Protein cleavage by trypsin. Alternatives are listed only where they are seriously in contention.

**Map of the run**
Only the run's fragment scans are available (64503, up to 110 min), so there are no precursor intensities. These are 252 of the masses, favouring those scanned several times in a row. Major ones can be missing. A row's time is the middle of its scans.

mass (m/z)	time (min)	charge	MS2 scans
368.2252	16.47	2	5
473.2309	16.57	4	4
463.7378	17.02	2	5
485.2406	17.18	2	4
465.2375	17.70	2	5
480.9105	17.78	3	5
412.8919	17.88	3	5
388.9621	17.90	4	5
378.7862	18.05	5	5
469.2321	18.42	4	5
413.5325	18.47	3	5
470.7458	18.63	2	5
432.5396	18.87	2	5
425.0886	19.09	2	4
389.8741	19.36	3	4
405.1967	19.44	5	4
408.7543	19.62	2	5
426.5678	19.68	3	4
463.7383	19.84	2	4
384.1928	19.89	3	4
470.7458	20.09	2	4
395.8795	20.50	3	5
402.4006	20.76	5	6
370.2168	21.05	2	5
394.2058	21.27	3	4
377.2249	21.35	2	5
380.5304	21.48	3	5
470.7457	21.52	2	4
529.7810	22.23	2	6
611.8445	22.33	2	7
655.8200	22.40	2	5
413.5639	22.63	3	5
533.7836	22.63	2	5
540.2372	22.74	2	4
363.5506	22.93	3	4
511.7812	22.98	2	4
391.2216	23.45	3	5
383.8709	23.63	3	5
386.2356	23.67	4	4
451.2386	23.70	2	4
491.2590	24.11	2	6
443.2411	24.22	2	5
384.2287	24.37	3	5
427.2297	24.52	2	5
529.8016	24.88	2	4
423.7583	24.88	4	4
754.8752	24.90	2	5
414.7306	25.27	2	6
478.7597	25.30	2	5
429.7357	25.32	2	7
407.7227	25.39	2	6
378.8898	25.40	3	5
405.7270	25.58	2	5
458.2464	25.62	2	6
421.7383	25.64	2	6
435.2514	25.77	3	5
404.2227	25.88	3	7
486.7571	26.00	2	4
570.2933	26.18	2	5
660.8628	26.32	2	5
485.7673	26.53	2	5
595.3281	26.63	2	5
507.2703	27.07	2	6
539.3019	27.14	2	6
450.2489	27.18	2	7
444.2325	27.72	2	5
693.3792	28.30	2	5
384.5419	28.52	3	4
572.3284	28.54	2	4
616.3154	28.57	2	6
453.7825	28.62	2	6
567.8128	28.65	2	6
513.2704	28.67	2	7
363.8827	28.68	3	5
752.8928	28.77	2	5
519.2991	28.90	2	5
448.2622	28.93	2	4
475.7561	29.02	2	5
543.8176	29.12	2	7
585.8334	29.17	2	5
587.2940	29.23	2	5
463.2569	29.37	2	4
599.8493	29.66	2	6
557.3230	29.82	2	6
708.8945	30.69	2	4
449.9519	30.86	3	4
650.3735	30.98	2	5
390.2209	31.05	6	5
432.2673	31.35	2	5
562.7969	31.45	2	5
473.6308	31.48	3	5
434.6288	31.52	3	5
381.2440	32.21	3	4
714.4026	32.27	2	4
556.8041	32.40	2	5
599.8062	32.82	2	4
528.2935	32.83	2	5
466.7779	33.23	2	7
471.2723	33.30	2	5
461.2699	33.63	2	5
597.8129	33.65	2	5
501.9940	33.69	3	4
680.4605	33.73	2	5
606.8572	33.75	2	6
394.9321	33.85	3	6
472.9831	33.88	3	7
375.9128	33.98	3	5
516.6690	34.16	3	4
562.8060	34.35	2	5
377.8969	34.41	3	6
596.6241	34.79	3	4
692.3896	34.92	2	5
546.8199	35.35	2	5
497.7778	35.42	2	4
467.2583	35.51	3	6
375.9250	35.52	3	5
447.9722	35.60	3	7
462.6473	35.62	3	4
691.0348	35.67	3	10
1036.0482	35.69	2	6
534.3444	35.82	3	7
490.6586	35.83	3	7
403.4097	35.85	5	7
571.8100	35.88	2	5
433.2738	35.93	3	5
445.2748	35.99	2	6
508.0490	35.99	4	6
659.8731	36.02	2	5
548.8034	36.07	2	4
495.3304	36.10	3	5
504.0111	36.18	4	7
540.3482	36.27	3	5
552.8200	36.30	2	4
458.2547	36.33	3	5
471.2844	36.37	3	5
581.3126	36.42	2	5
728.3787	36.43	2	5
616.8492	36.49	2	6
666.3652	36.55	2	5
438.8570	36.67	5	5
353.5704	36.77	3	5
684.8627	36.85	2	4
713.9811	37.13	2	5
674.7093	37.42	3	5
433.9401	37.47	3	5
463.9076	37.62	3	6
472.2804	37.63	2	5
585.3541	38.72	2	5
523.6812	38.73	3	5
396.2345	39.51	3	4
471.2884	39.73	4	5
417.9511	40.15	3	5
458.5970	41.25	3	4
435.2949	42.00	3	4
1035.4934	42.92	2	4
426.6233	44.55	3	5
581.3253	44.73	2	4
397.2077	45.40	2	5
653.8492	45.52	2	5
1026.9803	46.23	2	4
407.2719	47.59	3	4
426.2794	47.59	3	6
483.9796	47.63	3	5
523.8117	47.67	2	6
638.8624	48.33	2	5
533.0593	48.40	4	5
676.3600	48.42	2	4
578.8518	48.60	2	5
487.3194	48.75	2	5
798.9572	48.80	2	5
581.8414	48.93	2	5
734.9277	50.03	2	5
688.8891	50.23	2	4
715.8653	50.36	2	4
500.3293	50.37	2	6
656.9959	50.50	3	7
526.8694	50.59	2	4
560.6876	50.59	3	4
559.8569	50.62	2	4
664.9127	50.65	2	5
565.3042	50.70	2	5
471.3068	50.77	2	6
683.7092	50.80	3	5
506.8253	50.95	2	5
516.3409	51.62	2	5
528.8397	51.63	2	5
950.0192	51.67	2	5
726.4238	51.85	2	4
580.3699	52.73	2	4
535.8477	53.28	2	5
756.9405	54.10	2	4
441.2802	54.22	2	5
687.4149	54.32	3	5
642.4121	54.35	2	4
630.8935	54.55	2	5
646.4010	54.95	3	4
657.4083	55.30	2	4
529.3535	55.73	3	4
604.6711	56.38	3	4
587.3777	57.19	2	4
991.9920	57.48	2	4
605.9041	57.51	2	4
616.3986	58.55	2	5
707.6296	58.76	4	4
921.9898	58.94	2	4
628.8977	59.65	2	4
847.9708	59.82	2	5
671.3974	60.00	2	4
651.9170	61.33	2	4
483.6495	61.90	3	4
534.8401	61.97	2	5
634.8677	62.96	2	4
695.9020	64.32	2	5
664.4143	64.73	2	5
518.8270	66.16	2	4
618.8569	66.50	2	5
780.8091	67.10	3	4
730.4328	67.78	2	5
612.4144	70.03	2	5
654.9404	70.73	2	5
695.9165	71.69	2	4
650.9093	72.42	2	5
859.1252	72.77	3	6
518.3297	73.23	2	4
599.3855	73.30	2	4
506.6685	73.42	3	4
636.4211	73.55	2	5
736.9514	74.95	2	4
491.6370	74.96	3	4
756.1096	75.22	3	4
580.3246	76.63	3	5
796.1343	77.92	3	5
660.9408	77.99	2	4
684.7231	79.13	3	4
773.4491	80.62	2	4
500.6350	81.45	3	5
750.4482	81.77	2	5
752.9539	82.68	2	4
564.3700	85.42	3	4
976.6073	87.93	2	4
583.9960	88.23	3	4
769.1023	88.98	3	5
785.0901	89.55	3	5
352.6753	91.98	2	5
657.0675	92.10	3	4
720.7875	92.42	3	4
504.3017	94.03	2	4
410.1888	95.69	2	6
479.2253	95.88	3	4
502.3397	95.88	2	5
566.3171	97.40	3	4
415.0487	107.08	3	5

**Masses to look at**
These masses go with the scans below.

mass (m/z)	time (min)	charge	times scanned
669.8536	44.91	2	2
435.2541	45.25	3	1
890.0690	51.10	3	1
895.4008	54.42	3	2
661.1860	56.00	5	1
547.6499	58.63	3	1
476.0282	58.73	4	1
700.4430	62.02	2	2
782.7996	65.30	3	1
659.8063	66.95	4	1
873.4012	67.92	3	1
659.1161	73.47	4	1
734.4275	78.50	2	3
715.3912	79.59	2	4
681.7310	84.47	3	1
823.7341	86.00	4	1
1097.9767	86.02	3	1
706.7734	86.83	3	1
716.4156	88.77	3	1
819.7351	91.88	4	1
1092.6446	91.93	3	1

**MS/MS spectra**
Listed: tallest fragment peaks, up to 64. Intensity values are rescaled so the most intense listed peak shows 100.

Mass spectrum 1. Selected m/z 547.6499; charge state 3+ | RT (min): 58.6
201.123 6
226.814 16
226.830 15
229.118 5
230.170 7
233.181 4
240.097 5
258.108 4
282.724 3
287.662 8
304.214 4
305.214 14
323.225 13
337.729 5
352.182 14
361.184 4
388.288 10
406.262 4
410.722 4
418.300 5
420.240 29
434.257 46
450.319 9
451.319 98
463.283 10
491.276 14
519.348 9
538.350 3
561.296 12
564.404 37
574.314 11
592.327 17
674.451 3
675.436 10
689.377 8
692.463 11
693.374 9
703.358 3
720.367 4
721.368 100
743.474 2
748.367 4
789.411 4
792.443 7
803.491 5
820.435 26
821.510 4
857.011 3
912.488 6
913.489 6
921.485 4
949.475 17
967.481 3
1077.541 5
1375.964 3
Potential peptides:
1. [+304.2071]-N[+0.9840]ATEVEQLK[+304.2071] 99%
Assignments:
201.123 → int. EV-CO
229.118 → int. EV
240.097 → int. EQ-H2O
258.108 → int. EQ
305.214 → whole tag
420.240 → b1
451.319 → y1
463.283 → a2
491.276 → b2
564.404 → y2
574.314 → b3-H2O
592.327 → b3
674.451 → y3-H2O
675.436 → y3-NH3
692.463 → y3
693.374 → a4
703.358 → b4-H2O
721.368 → b4
792.443 → a5
803.491 → y4-H2O
820.435 → b5
821.510 → y4
921.485 → a6
949.475 → b6
1077.541 → b7

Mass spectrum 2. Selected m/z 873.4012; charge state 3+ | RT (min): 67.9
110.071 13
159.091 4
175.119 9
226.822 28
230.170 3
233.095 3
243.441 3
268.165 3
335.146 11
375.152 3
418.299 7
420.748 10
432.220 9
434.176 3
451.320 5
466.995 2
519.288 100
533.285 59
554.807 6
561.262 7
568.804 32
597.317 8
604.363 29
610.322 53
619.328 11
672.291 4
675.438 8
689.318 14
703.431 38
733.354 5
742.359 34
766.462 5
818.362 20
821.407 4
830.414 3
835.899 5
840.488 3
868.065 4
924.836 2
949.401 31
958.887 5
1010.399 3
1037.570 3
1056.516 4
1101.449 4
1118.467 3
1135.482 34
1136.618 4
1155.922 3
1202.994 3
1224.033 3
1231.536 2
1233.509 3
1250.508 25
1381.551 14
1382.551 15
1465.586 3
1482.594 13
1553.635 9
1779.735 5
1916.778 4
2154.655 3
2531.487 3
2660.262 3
Potential peptides:
1. [+304.2071]-IGEVHD[-18.0106]GAATMDWMEQEQER 85%
Assignments:
110.071 → imm. H
159.091 → imm. W
175.119 → y1
233.095 → int. TM
418.299 → b1
420.748 → b5(2+)
432.220 → y3
533.285 → b8(2+)
561.262 → y4
568.804 → b9(2+)
604.363 → b3
610.322 → b10-H2O(2+)
619.328 → b10(2+)
672.291 → y5-NH3
675.438 → a4
689.318 → y5
703.431 → b4
733.354 → b12-H2O(2+)
742.359 → b12(2+)
818.362 → y6
840.488 → b5
949.401 → y7
1135.482 → y8
1250.508 → y9
1381.551 → y10
1382.551 → y10 isotope
1482.594 → y11
1553.635 → y12

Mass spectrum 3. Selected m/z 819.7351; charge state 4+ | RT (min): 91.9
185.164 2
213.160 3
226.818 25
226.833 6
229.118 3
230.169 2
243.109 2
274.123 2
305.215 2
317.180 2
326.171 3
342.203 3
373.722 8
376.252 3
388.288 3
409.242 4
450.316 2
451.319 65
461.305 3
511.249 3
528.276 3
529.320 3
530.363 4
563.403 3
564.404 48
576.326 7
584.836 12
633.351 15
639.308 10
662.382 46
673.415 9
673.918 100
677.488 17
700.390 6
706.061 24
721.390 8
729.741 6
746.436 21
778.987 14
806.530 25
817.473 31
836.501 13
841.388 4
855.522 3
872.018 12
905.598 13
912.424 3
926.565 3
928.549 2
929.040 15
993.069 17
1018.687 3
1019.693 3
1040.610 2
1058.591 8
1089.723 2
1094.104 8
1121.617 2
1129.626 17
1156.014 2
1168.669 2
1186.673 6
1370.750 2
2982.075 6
Potential peptides:
1. [+304.2071]-AAEGIAPK[+304.2071]PLDANQMAALVELLK[+304.2071] 99%
Assignments:
185.164 → int. LV-CO
213.160 → int. LV
229.118 → int. LD
243.109 → int. NQ
274.123 → int. MAA
305.215 → whole tag
326.171 → int. PLD
342.203 → int. LVE
376.252 → b1
451.319 → y1
511.249 → int. PLDAN
530.363 → int. PK[+304.2071]
564.404 → y2
576.326 → b3
633.351 → b4
639.308 → int. PLDANQ
673.918 → b8(2+)
677.488 → y3
746.436 → b5
778.987 → b10(2+)
806.530 → y4
817.473 → b6
836.501 → b11(2+)
855.522 → int. PK[+304.2071]PLD
872.018 → b12(2+)
905.598 → y5
926.565 → int. PK[+304.2071]PLDA
929.040 → b13(2+)
993.069 → b14(2+)
1018.687 → y6
1019.693 → y6 isotope
1058.591 → b15(2+)
1089.723 → y7
1094.104 → b16(2+)
1129.626 → b17(2+)

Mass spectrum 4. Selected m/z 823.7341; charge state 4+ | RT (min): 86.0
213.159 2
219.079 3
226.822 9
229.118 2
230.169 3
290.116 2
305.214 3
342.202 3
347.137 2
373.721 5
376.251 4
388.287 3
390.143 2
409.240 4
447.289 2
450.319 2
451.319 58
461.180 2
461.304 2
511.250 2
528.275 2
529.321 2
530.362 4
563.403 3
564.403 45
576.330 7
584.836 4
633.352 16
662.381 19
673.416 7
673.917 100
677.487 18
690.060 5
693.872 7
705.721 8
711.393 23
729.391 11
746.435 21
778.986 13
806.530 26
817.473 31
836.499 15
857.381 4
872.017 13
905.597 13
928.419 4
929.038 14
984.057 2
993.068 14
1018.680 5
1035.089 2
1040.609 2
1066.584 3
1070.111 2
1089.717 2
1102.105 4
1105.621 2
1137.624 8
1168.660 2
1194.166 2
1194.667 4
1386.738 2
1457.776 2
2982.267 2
Compared with scan 3, the neutral mass is about 16.00 Da heavier. The peaks in common include that scan's b14(2+), y1, y2, y3, y4, y5, y6 and y7. Moved by the same mass, divided by the ion's charge: that scan's b15(2+) to 1066.584, b16(2+) to 1102.105, b17(2+) to 1137.624.
Potential peptides:
1. [+304.2071]-AAEGIAPK[+304.2071]PLDANQM[+15.9949]AALVELLK[+304.2071] 99%
Assignments:
213.159 → int. LV
219.079 → int. M[+15.9949]A
229.118 → int. LD
290.116 → int. M[+15.9949]AA
305.214 → whole tag
342.202 → int. LVE
347.137 → int. QM[+15.9949]A
376.251 → b1
390.143 → int. NQM[+15.9949]
447.289 → b2
451.319 → y1
461.180 → int. ANQM[+15.9949]
511.250 → int. PLDAN
530.362 → int. PK[+304.2071]
564.403 → y2
576.330 → b3
633.352 → b4
673.917 → b8(2+)
677.487 → y3
746.435 → b5
778.986 → b10(2+)
806.530 → y4
817.473 → b6
836.499 → b11(2+)
872.017 → b12(2+)
905.597 → y5
929.038 → b13(2+)
984.057 → b14-H2O(2+)
993.068 → b14(2+)
1018.680 → y6
1066.584 → b15(2+)
1089.717 → y7
1102.105 → b16(2+)
1137.624 → b17(2+)
1194.166 → b18(2+)
1194.667 → b18(2+) isotope

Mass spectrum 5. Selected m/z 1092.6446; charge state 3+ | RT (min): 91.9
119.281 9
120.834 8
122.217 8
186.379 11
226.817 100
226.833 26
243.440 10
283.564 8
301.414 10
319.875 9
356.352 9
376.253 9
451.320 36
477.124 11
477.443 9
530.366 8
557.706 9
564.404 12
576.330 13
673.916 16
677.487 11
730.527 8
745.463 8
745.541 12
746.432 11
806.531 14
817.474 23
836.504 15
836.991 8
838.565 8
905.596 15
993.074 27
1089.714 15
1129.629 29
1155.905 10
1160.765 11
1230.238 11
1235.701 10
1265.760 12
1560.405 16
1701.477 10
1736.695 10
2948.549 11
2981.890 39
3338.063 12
The same neutral mass as scan 3, in a different charge state and at about the same time. The peaks in common include scan 3's b14(2+), b17(2+), y1, y2, y3, y4, y5 and y7.
Potential peptides:
1. [+304.2071]-AAEGIAPK[+304.2071]PLDANQMAALVELLK[+304.2071] 99%
Assignments:
376.253 → b1
451.320 → y1
564.404 → y2
576.330 → b3
673.916 → b8(2+)
677.487 → y3
746.432 → b5
806.531 → y4
817.474 → b6
836.504 → b11(2+)
905.596 → y5
993.074 → b14(2+)
1089.714 → y7
1129.629 → b17(2+)
1160.765 → y8
1230.238 → y17(2+)
1235.701 → b19(2+)
1265.760 → y18(2+)

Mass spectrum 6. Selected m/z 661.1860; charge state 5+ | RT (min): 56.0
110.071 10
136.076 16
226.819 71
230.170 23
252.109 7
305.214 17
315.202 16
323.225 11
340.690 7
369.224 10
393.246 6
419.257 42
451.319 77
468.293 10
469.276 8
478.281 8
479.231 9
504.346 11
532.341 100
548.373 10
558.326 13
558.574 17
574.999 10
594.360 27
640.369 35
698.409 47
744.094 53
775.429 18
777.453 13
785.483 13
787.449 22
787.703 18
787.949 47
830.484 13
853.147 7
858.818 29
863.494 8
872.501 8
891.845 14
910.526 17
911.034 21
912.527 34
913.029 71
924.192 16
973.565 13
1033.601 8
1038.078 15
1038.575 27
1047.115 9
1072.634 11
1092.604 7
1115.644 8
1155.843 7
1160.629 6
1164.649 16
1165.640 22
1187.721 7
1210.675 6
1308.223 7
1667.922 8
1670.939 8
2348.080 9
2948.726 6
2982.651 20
Potential peptides:
1. [+304.2071]-NIPVGSTVHNVEMK[+304.2071]PGK[+304.2071]GGQLAR 90%
Assignments:
110.071 → imm. H
305.214 → whole tag
419.257 → b1
504.346 → a2
532.341 → b2
594.360 → y9(2+)
698.409 → y14(3+)
744.094 → y15(3+)
785.483 → b5
858.818 → y19(3+)
891.845 → y20(3+)
924.192 → y21(3+)
973.565 → b7
1047.115 → y14(2+)
1072.634 → b8
1115.644 → y15(2+)
1187.721 → y9

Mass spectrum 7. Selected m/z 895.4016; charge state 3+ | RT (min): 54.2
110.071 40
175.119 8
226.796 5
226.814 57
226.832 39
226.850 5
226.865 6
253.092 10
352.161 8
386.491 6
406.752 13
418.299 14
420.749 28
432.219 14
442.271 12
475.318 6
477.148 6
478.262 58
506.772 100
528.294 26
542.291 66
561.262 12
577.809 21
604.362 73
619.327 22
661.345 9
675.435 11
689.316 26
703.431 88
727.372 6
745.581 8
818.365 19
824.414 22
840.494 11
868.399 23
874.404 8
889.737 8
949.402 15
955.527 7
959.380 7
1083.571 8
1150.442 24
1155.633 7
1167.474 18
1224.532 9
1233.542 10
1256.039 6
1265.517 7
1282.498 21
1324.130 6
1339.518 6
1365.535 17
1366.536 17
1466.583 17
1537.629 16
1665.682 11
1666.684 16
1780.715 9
Compared with scan 2, the neutral mass is about 66.00 Da heavier. Shared peaks include scan 2's b5, b5(2+), y1, y3, y4, y5, y6 and y7.
Potential peptides:
1. [+304.2071]-IGEVHDGAATM[+15.9949]DW[+31.9898]MEQEQER 90%
Assignments:
110.071 → imm. H
175.119 → y1
253.092 → int. HD
352.161 → int. VHD
418.299 → b1
420.749 → b5(2+)
432.219 → y3
475.318 → b2
478.262 → b6(2+)
506.772 → b7(2+)
542.291 → b8(2+)
561.262 → y4
577.809 → b9(2+)
604.362 → b3
619.327 → b10-H2O(2+)
675.435 → a4
689.316 → y5
703.431 → b4
818.365 → y6
840.494 → b5
868.399 → b13(2+)
949.402 → y7
1083.571 → b8
1150.442 → y8-NH3
1167.474 → y8
1282.498 → y9
1365.535 → y10-CH4SO
1366.536 → y10-CH4SO isotope
1466.583 → y11-CH4SO
1537.629 → y12-CH4SO
1665.682 → y14-CH4SO
1666.684 → y14-CH4SO isotope
1780.715 → y15-CH4SO

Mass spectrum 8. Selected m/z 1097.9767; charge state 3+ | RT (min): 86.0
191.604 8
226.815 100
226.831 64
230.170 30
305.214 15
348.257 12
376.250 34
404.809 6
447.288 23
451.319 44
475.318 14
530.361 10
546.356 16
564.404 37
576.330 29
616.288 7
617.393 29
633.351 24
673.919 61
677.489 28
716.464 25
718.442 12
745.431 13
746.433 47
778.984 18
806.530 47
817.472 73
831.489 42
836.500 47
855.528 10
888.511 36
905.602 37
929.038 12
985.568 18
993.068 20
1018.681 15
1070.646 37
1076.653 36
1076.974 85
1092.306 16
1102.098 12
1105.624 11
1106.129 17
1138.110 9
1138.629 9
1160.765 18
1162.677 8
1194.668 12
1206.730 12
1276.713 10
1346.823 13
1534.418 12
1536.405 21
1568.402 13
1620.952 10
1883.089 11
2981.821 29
Same neutral mass as scan 4, at another charge and at about the same time. Recurring here: scan 4's b14(2+), b16(2+), y1, y2, y3, y4, y5 and y6.
Potential peptides:
1. [+304.2071]-AAEGIAPK[+304.2071]PLDANQM[+15.9949]AALVELLK[+304.2071] 99%
Assignments:
305.214 → whole tag
348.257 → a1
376.250 → b1
447.288 → b2
451.319 → y1
530.361 → int. PK[+304.2071]
564.404 → y2
576.330 → b3
633.351 → b4
673.919 → b8(2+)
677.489 → y3
718.442 → a5
746.433 → b5
778.984 → b10(2+)
806.530 → y4
817.472 → b6
836.500 → b11(2+)
855.528 → int. PK[+304.2071]PLD
905.602 → y5
929.038 → b13(2+)
993.068 → b14(2+)
1018.681 → y6
1092.306 → prec-NH3(3+)
1102.098 → b16(2+)
1160.765 → y8
1346.823 → b8

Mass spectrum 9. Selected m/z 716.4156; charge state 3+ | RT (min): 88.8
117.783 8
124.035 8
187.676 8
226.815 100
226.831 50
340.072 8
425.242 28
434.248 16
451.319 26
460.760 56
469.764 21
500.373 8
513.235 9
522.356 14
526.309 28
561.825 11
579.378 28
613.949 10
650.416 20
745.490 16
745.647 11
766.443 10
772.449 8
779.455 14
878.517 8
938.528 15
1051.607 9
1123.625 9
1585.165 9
Potential peptides:
1. [+304.2071]-GIGYATALAFVEAGAK[+304.2071] 99%
Assignments:
451.319 → y1
522.356 → y2
579.378 → y3
650.416 → y4
766.443 → b5
779.455 → y5
878.517 → y6
938.528 → b7
1051.607 → b8

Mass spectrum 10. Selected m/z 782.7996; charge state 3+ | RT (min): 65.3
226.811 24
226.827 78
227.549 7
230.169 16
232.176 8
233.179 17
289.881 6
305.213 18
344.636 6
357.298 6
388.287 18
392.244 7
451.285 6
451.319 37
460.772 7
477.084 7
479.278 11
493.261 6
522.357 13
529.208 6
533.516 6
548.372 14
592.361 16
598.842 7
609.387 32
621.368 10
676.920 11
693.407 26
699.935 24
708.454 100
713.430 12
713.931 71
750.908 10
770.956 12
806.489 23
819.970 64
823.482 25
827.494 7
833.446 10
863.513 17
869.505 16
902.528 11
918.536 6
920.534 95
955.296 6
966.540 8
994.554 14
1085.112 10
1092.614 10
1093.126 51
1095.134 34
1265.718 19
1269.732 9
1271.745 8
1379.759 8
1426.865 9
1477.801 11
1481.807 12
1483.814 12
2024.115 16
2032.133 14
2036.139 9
Potential peptides:
1. [+304.2071]-SSLTIGMK[+304.2071]PN[+0.9840]VSAK[+304.2071] 99%
Assignments:
305.213 → whole tag
392.244 → b1
451.285 → a2
451.319 → y1
460.772 → y6(2+)
479.278 → b2
522.357 → y2
592.361 → b3
609.387 → y3
621.368 → int. GMK[+304.2071]
676.920 → y7(2+)
693.407 → b4
708.454 → y4
713.931 → b8(2+)
770.956 → y9(2+)
806.489 → b5
819.970 → b10(2+)
823.482 → y5
827.494 → y10(2+)
863.513 → b6
869.505 → b11(2+)
902.528 → y6-H2O
920.534 → y6
994.554 → b7
1426.865 → b8

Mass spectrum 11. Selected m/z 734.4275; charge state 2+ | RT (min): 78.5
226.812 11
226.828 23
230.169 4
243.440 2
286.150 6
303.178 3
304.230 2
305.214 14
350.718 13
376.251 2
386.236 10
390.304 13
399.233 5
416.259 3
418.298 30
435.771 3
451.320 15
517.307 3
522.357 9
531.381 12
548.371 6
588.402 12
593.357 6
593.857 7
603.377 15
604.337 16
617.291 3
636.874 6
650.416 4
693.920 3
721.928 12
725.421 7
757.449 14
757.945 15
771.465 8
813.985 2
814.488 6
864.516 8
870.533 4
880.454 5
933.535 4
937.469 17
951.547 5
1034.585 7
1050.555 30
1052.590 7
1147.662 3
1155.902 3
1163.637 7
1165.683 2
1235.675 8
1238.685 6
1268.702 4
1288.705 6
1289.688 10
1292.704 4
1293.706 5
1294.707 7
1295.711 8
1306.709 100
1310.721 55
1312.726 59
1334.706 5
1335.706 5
Potential peptides:
1. [+304.2071]-ILGFESTIGAR 99%
Assignments:
286.150 → y3-NH3
303.178 → y3
305.214 → whole tag
390.304 → a1
399.233 → y4-NH3
416.259 → y4
418.298 → b1
517.307 → y5
531.381 → b2
588.402 → b3
604.337 → y6
725.421 → prec-H2O(2+)
864.516 → b5
880.454 → y8
933.535 → b6-H2O
937.469 → y9
951.547 → b6
1034.585 → b7-H2O
1050.555 → y10
1052.590 → b7
1147.662 → b8-H2O
1165.683 → b8

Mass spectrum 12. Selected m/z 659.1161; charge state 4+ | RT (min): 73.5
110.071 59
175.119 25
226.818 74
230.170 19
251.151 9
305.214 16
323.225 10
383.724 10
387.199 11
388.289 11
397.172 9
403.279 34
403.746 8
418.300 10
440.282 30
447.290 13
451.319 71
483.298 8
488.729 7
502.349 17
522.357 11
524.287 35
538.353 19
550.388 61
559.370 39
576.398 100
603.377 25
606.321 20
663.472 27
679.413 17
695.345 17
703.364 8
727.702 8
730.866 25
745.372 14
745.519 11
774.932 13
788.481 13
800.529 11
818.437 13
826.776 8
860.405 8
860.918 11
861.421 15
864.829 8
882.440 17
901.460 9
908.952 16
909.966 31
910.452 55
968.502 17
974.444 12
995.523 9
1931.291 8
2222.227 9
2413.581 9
Potential peptides:
1. [+304.2071]-M[+15.9949]MIADIHEQAPYLHIVK[+304.2071] 50%
2. [+304.2071]-MM[+15.9949]IADIHEQAPYLHIVK[+304.2071] 50%
Assignments under the best match:
110.071 → imm. H
305.214 → y5(3+)
451.319 → y1
550.388 → y2
663.472 → y3
695.345 → b9(2+)
730.866 → b10(2+)
800.529 → y4
818.437 → b5-CH4SO
860.918 → b12(2+)
861.421 → b12(2+) isotope
882.440 → b5
908.952 → b13-NH3(2+)
995.523 → b6

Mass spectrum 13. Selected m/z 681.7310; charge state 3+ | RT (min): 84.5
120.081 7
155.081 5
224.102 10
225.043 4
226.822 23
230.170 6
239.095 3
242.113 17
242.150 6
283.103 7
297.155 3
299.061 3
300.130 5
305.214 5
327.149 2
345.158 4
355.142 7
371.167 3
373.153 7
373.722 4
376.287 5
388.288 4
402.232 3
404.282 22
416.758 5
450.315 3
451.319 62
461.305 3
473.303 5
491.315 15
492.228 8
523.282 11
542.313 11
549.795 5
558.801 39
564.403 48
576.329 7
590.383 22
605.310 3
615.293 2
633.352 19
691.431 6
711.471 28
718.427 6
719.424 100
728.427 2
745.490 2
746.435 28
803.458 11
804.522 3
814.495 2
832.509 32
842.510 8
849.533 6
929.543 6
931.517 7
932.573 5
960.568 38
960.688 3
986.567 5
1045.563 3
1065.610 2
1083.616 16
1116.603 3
Potential peptides:
1. [+304.2071]-VSVEIQPGSMFLK[+304.2071] 99%
Assignments:
120.081 → imm. F
155.081 → int. PG
224.102 → int. PGS-H2O
242.113 → int. PGS
242.150 → int. IQ
305.214 → whole tag
373.153 → int. PGSM
376.287 → a1
404.282 → b1
451.319 → y1
473.303 → b2-H2O
491.315 → b2
542.313 → y7(2+)
564.403 → y2
590.383 → b3
691.431 → a4
711.471 → y3
719.424 → b4
814.495 → b5-H2O
832.509 → b5
842.510 → y4
929.543 → y5
932.573 → a6
960.568 → b6
986.567 → y6
1065.610 → y7-H2O
1083.616 → y7

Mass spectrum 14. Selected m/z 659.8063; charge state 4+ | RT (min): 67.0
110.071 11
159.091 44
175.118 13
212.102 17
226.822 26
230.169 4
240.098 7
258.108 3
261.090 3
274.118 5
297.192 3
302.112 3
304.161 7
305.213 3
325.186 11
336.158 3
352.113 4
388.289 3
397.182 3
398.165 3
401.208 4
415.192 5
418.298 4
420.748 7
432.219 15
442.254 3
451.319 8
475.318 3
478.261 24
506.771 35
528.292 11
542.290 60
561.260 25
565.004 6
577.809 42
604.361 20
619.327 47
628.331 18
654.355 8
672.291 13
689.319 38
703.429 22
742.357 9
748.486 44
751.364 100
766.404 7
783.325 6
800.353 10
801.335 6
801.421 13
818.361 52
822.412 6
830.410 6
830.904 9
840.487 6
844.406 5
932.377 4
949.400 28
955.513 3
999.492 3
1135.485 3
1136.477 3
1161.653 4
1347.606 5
Against scan 2, the neutral mass is about 18.01 Da heavier. Shared peaks include scan 2's b5(2+), y1, y3, y4, y5, y6, y7 and y8. Shifted by that mass, divided by the ion's charge: that scan's b8(2+) to 542.290, b9(2+) to 577.809, b10(2+) to 628.331, b12(2+) to 751.364.
Potential peptides:
1. [+304.2071]-IGEVHDGAATMDWMEQEQER 99%
Assignments:
110.071 → imm. H
159.091 → imm. W
175.118 → y1
240.098 → int. EQ-H2O
258.108 → int. EQ
261.090 → int. ME
274.118 → int. DW-CO
302.112 → int. DW
304.161 → y2
305.213 → whole tag
336.158 → y5-H2O(2+)
415.192 → y3-NH3
418.298 → b1
420.748 → b5(2+)
432.219 → y3
475.318 → b2
478.261 → b6(2+)
506.771 → b7(2+)
542.290 → b8(2+)
561.260 → y4
577.809 → b9(2+)
604.361 → b3
619.327 → b10-H2O(2+)
628.331 → b10(2+)
672.291 → y5-NH3
689.319 → y5
703.429 → b4
742.357 → b12-H2O(2+)
751.364 → b12(2+)
800.353 → y6-H2O
801.335 → y6-NH3
818.361 → y6
840.487 → b5
844.406 → b13(2+)
932.377 → y7-NH3
949.400 → y7
955.513 → b6
1135.485 → y8

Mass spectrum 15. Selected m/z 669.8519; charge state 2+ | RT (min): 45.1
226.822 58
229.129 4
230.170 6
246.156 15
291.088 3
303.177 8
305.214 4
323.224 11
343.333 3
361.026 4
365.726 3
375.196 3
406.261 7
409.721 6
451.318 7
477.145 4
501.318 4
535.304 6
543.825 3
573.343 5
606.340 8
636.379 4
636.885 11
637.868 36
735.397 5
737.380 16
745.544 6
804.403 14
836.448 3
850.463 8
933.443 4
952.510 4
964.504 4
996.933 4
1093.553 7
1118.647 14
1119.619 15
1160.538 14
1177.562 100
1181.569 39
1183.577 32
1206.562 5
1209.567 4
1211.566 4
Potential peptides:
1. [+304.2071]-TEAMINEAR 99%
Assignments:
229.129 → y2-NH3
246.156 → y2
305.214 → whole tag
375.196 → y3
406.261 → b1
535.304 → b2
606.340 → b3
737.380 → b4
804.403 → y7
850.463 → b5
933.443 → y8
964.504 → b6
1093.553 → b7

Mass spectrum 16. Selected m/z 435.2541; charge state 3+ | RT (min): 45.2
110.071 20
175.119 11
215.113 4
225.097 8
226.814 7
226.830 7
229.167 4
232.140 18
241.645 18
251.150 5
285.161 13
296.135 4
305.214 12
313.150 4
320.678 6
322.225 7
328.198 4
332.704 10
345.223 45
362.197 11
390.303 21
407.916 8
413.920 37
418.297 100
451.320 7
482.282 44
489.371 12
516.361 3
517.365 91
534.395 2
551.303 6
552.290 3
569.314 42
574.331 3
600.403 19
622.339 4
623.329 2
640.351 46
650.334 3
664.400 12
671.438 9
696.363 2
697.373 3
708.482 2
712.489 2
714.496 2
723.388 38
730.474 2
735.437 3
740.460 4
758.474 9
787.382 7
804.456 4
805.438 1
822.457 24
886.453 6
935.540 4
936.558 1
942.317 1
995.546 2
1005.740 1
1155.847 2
Potential peptides:
1. [+304.2071]-LVM[+15.9949]ASHLGR 85%
2. [+304.2071]-IVM[+15.9949]ASHLGR 10%
Assignments under the best match:
110.071 → imm. H
175.119 → y1
215.113 → y2-NH3
225.097 → int. SH
232.140 → y2
241.645 → y4(2+)
251.150 → int. HL
285.161 → y5(2+)
296.135 → int. ASH
305.214 → whole tag
320.678 → y6(2+)
328.198 → y3-NH3
345.223 → y3
390.303 → a1
413.920 → prec-CH4SO(3+)
418.297 → b1
482.282 → y4
489.371 → a2
517.365 → b2
551.303 → y5-H2O
552.290 → y5-NH3
569.314 → y5
600.403 → b3-CH4SO
622.339 → y6-H2O
623.329 → y6-NH3
640.351 → y6
664.400 → b3
671.438 → b4-CH4SO
723.388 → y7-CH4SO
735.437 → b4
758.474 → b5-CH4SO
787.382 → y7
804.456 → b5-H2O
822.457 → y8-CH4SO
886.453 → y8

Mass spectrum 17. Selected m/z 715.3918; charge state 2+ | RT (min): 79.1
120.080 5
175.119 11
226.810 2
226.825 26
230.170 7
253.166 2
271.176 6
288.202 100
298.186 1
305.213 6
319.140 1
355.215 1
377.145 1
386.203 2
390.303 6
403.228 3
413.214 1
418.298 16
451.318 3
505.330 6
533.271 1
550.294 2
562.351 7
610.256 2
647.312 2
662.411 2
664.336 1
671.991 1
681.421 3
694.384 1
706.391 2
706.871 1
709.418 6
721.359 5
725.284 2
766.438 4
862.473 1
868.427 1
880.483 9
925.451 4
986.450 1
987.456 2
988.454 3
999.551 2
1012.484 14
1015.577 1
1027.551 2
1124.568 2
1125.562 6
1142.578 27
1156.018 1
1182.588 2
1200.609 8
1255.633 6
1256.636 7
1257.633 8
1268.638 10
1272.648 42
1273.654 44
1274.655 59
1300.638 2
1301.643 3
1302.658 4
Potential peptides:
1. [+304.2071]-LSGFGNFDLR 99%
Assignments:
120.080 → imm. F
175.119 → y1
271.176 → y2-NH3
288.202 → y2
305.213 → whole tag
319.140 → int. FGN
377.145 → int. NFD
386.203 → y3-NH3
390.303 → a1
403.228 → y3
418.298 → b1
505.330 → b2
533.271 → y4-NH3
550.294 → y4
562.351 → b3
647.312 → y5-NH3
664.336 → y5
681.421 → a4
706.391 → prec-H2O(2+)
706.871 → prec-NH3(2+)
709.418 → b4
721.359 → y6
766.438 → b5
862.473 → b6-H2O
868.427 → y7
880.483 → b6
925.451 → y8
999.551 → a7
1012.484 → y9
1027.551 → b7
1124.568 → b8-H2O
1142.578 → b8

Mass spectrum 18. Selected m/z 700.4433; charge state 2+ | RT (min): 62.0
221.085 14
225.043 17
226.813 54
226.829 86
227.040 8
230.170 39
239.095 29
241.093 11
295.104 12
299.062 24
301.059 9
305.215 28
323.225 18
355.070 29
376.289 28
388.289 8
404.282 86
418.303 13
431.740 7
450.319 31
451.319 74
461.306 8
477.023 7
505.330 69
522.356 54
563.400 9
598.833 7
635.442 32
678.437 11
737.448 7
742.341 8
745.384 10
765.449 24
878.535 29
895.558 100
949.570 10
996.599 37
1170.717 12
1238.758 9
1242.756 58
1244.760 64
Potential peptides:
1. [+304.2071]-VTPYIAK[+304.2071] 95%
Assignments:
305.215 → whole tag
376.289 → a1
404.282 → b1
451.319 → y1
505.330 → b2
522.356 → y2
635.442 → y3
737.448 → a4
765.449 → b4
878.535 → b5
895.558 → y5
949.570 → b6
996.599 → y6

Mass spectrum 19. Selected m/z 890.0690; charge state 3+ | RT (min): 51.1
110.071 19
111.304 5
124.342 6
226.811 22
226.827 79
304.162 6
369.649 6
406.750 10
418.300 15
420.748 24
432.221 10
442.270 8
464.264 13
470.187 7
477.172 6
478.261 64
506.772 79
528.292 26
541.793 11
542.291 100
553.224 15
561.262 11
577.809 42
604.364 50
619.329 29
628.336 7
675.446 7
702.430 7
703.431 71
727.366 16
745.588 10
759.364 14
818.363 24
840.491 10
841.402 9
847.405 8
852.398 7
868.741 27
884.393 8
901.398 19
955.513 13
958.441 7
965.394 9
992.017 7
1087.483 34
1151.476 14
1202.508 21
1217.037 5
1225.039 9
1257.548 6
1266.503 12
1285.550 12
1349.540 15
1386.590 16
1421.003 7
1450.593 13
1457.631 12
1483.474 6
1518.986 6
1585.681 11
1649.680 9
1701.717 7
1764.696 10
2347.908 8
Compared with scan 7, the neutral mass is about 16.00 Da lighter. The peaks in common include scan 7's b5(2+), b6(2+), b7(2+), b8(2+), b9(2+), y3, y4 and y6. Moved by the same mass: scan 7's y8 to 1151.476, y9 to 1266.503.
Potential peptides:
1. [+304.2071]-IGEVHDGAATM[+15.9949]DWM[+15.9949]EQEQER 99%
Assignments:
110.071 → imm. H
304.162 → y2
418.300 → b1
420.748 → b5(2+)
432.221 → y3
478.261 → b6(2+)
506.772 → b7(2+)
542.291 → b8(2+)
561.262 → y4
577.809 → b9(2+)
604.364 → b3
619.329 → b10-H2O(2+)
628.336 → b10(2+)
703.431 → b4
759.364 → b12(2+)
818.363 → y6
840.491 → b5
852.398 → b13(2+)
868.741 → prec-CH4SO(3+)
884.393 → prec-NH3(3+)
901.398 → y7-CH4SO
955.513 → b6
965.394 → y7
1087.483 → y8-CH4SO
1151.476 → y8
1202.508 → y9-CH4SO
1266.503 → y9
1349.540 → y10-CH4SO
1450.593 → y11-CH4SO
1649.680 → y14-CH4SO

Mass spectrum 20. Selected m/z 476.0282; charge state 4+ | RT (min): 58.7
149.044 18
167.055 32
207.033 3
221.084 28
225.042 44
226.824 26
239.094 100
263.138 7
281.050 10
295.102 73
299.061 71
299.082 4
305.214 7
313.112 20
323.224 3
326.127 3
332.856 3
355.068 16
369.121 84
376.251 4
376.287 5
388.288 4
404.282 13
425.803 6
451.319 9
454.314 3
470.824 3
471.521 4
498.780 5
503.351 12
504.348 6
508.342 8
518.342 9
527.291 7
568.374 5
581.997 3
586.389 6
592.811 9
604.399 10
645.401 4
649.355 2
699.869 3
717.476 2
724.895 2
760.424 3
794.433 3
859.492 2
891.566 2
Potential peptides:
1. [+304.2071]-VVTIMGHVDHGK[+304.2071] 99%
Assignments:
305.214 → whole tag
332.856 → y6(3+)
376.287 → a1
404.282 → b1
451.319 → y1
471.521 → prec-H2O(4+)
498.780 → y6(2+)
503.351 → b2
508.342 → y2
527.291 → y7(2+)
586.389 → b3-H2O
592.811 → y8(2+)
604.399 → b3
645.401 → y3
649.355 → y9(2+)
699.869 → y10(2+)
717.476 → b4
760.424 → y4
859.492 → y5

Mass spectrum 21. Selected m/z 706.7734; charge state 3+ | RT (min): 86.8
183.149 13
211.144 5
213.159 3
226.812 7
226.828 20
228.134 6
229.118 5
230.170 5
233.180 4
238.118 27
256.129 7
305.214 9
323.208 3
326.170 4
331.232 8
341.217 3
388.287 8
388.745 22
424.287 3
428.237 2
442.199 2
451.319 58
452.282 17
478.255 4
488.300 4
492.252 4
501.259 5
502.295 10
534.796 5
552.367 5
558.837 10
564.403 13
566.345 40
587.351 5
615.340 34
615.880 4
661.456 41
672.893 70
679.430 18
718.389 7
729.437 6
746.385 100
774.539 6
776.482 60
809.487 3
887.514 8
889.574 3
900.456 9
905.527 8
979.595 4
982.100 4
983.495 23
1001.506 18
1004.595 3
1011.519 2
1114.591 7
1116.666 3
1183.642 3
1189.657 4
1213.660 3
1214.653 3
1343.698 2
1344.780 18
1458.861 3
Potential peptides:
1. [+304.2071]-DRNLSLILDIPLK[+304.2071] 99%
Assignments:
305.214 → whole tag
326.170 → int. DIP
331.232 → y3(2+)
451.319 → y1
502.295 → b6(2+)
558.837 → b7(2+)
564.403 → y2
661.456 → y3
672.893 → b9(2+)
729.437 → b10(2+)
774.539 → y4
889.574 → y5
1116.666 → b7
1344.780 → b9
Further peaks fit a co-eluting peptide: [+304.2071]-FYMPGTLVEPLDK[+304.2071] [z=3] - y2 566.345, y3 679.430, b3 746.385, y4 776.482, b5 900.456, y5 905.527, b6 1001.506, y6 1004.595, b7 1114.591, b8 1213.660

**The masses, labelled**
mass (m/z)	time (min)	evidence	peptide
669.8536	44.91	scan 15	[+304.2071]-TEAMINEAR
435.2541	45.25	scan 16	[+304.2071]-LVM[+15.9949]ASHLGR
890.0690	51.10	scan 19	[+304.2071]-IGEVHDGAATM[+15.9949]DWM[+15.9949]EQEQER
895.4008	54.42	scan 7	[+304.2071]-IGEVHDGAATM[+15.9949]DW[+31.9898]MEQEQER
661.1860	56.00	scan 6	[+304.2071]-NIPVGSTVHNVEMK[+304.2071]PGK[+304.2071]GGQLAR
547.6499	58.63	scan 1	[+304.2071]-N[+0.9840]ATEVEQLK[+304.2071]
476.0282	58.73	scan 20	[+304.2071]-VVTIMGHVDHGK[+304.2071]
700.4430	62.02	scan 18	[+304.2071]-VTPYIAK[+304.2071]
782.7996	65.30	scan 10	[+304.2071]-SSLTIGMK[+304.2071]PN[+0.9840]VSAK[+304.2071]
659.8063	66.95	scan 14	[+304.2071]-IGEVHDGAATMDWMEQEQER
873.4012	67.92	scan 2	[+304.2071]-IGEVHD[-18.0106]GAATMDWMEQEQER
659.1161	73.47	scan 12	[+304.2071]-M[+15.9949]MIADIHEQAPYLHIVK[+304.2071] (site uncertain)
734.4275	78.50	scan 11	[+304.2071]-ILGFESTIGAR
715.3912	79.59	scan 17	[+304.2071]-LSGFGNFDLR
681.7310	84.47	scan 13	[+304.2071]-VSVEIQPGSMFLK[+304.2071]
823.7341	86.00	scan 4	[+304.2071]-AAEGIAPK[+304.2071]PLDANQM[+15.9949]AALVELLK[+304.2071]
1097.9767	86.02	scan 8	[+304.2071]-AAEGIAPK[+304.2071]PLDANQM[+15.9949]AALVELLK[+304.2071]
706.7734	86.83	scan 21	[+304.2071]-DRNLSLILDIPLK[+304.2071]
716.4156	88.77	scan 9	[+304.2071]-GIGYATALAFVEAGAK[+304.2071]
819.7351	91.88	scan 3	[+304.2071]-AAEGIAPK[+304.2071]PLDANQMAALVELLK[+304.2071]
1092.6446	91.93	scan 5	[+304.2071]-AAEGIAPK[+304.2071]PLDANQMAALVELLK[+304.2071]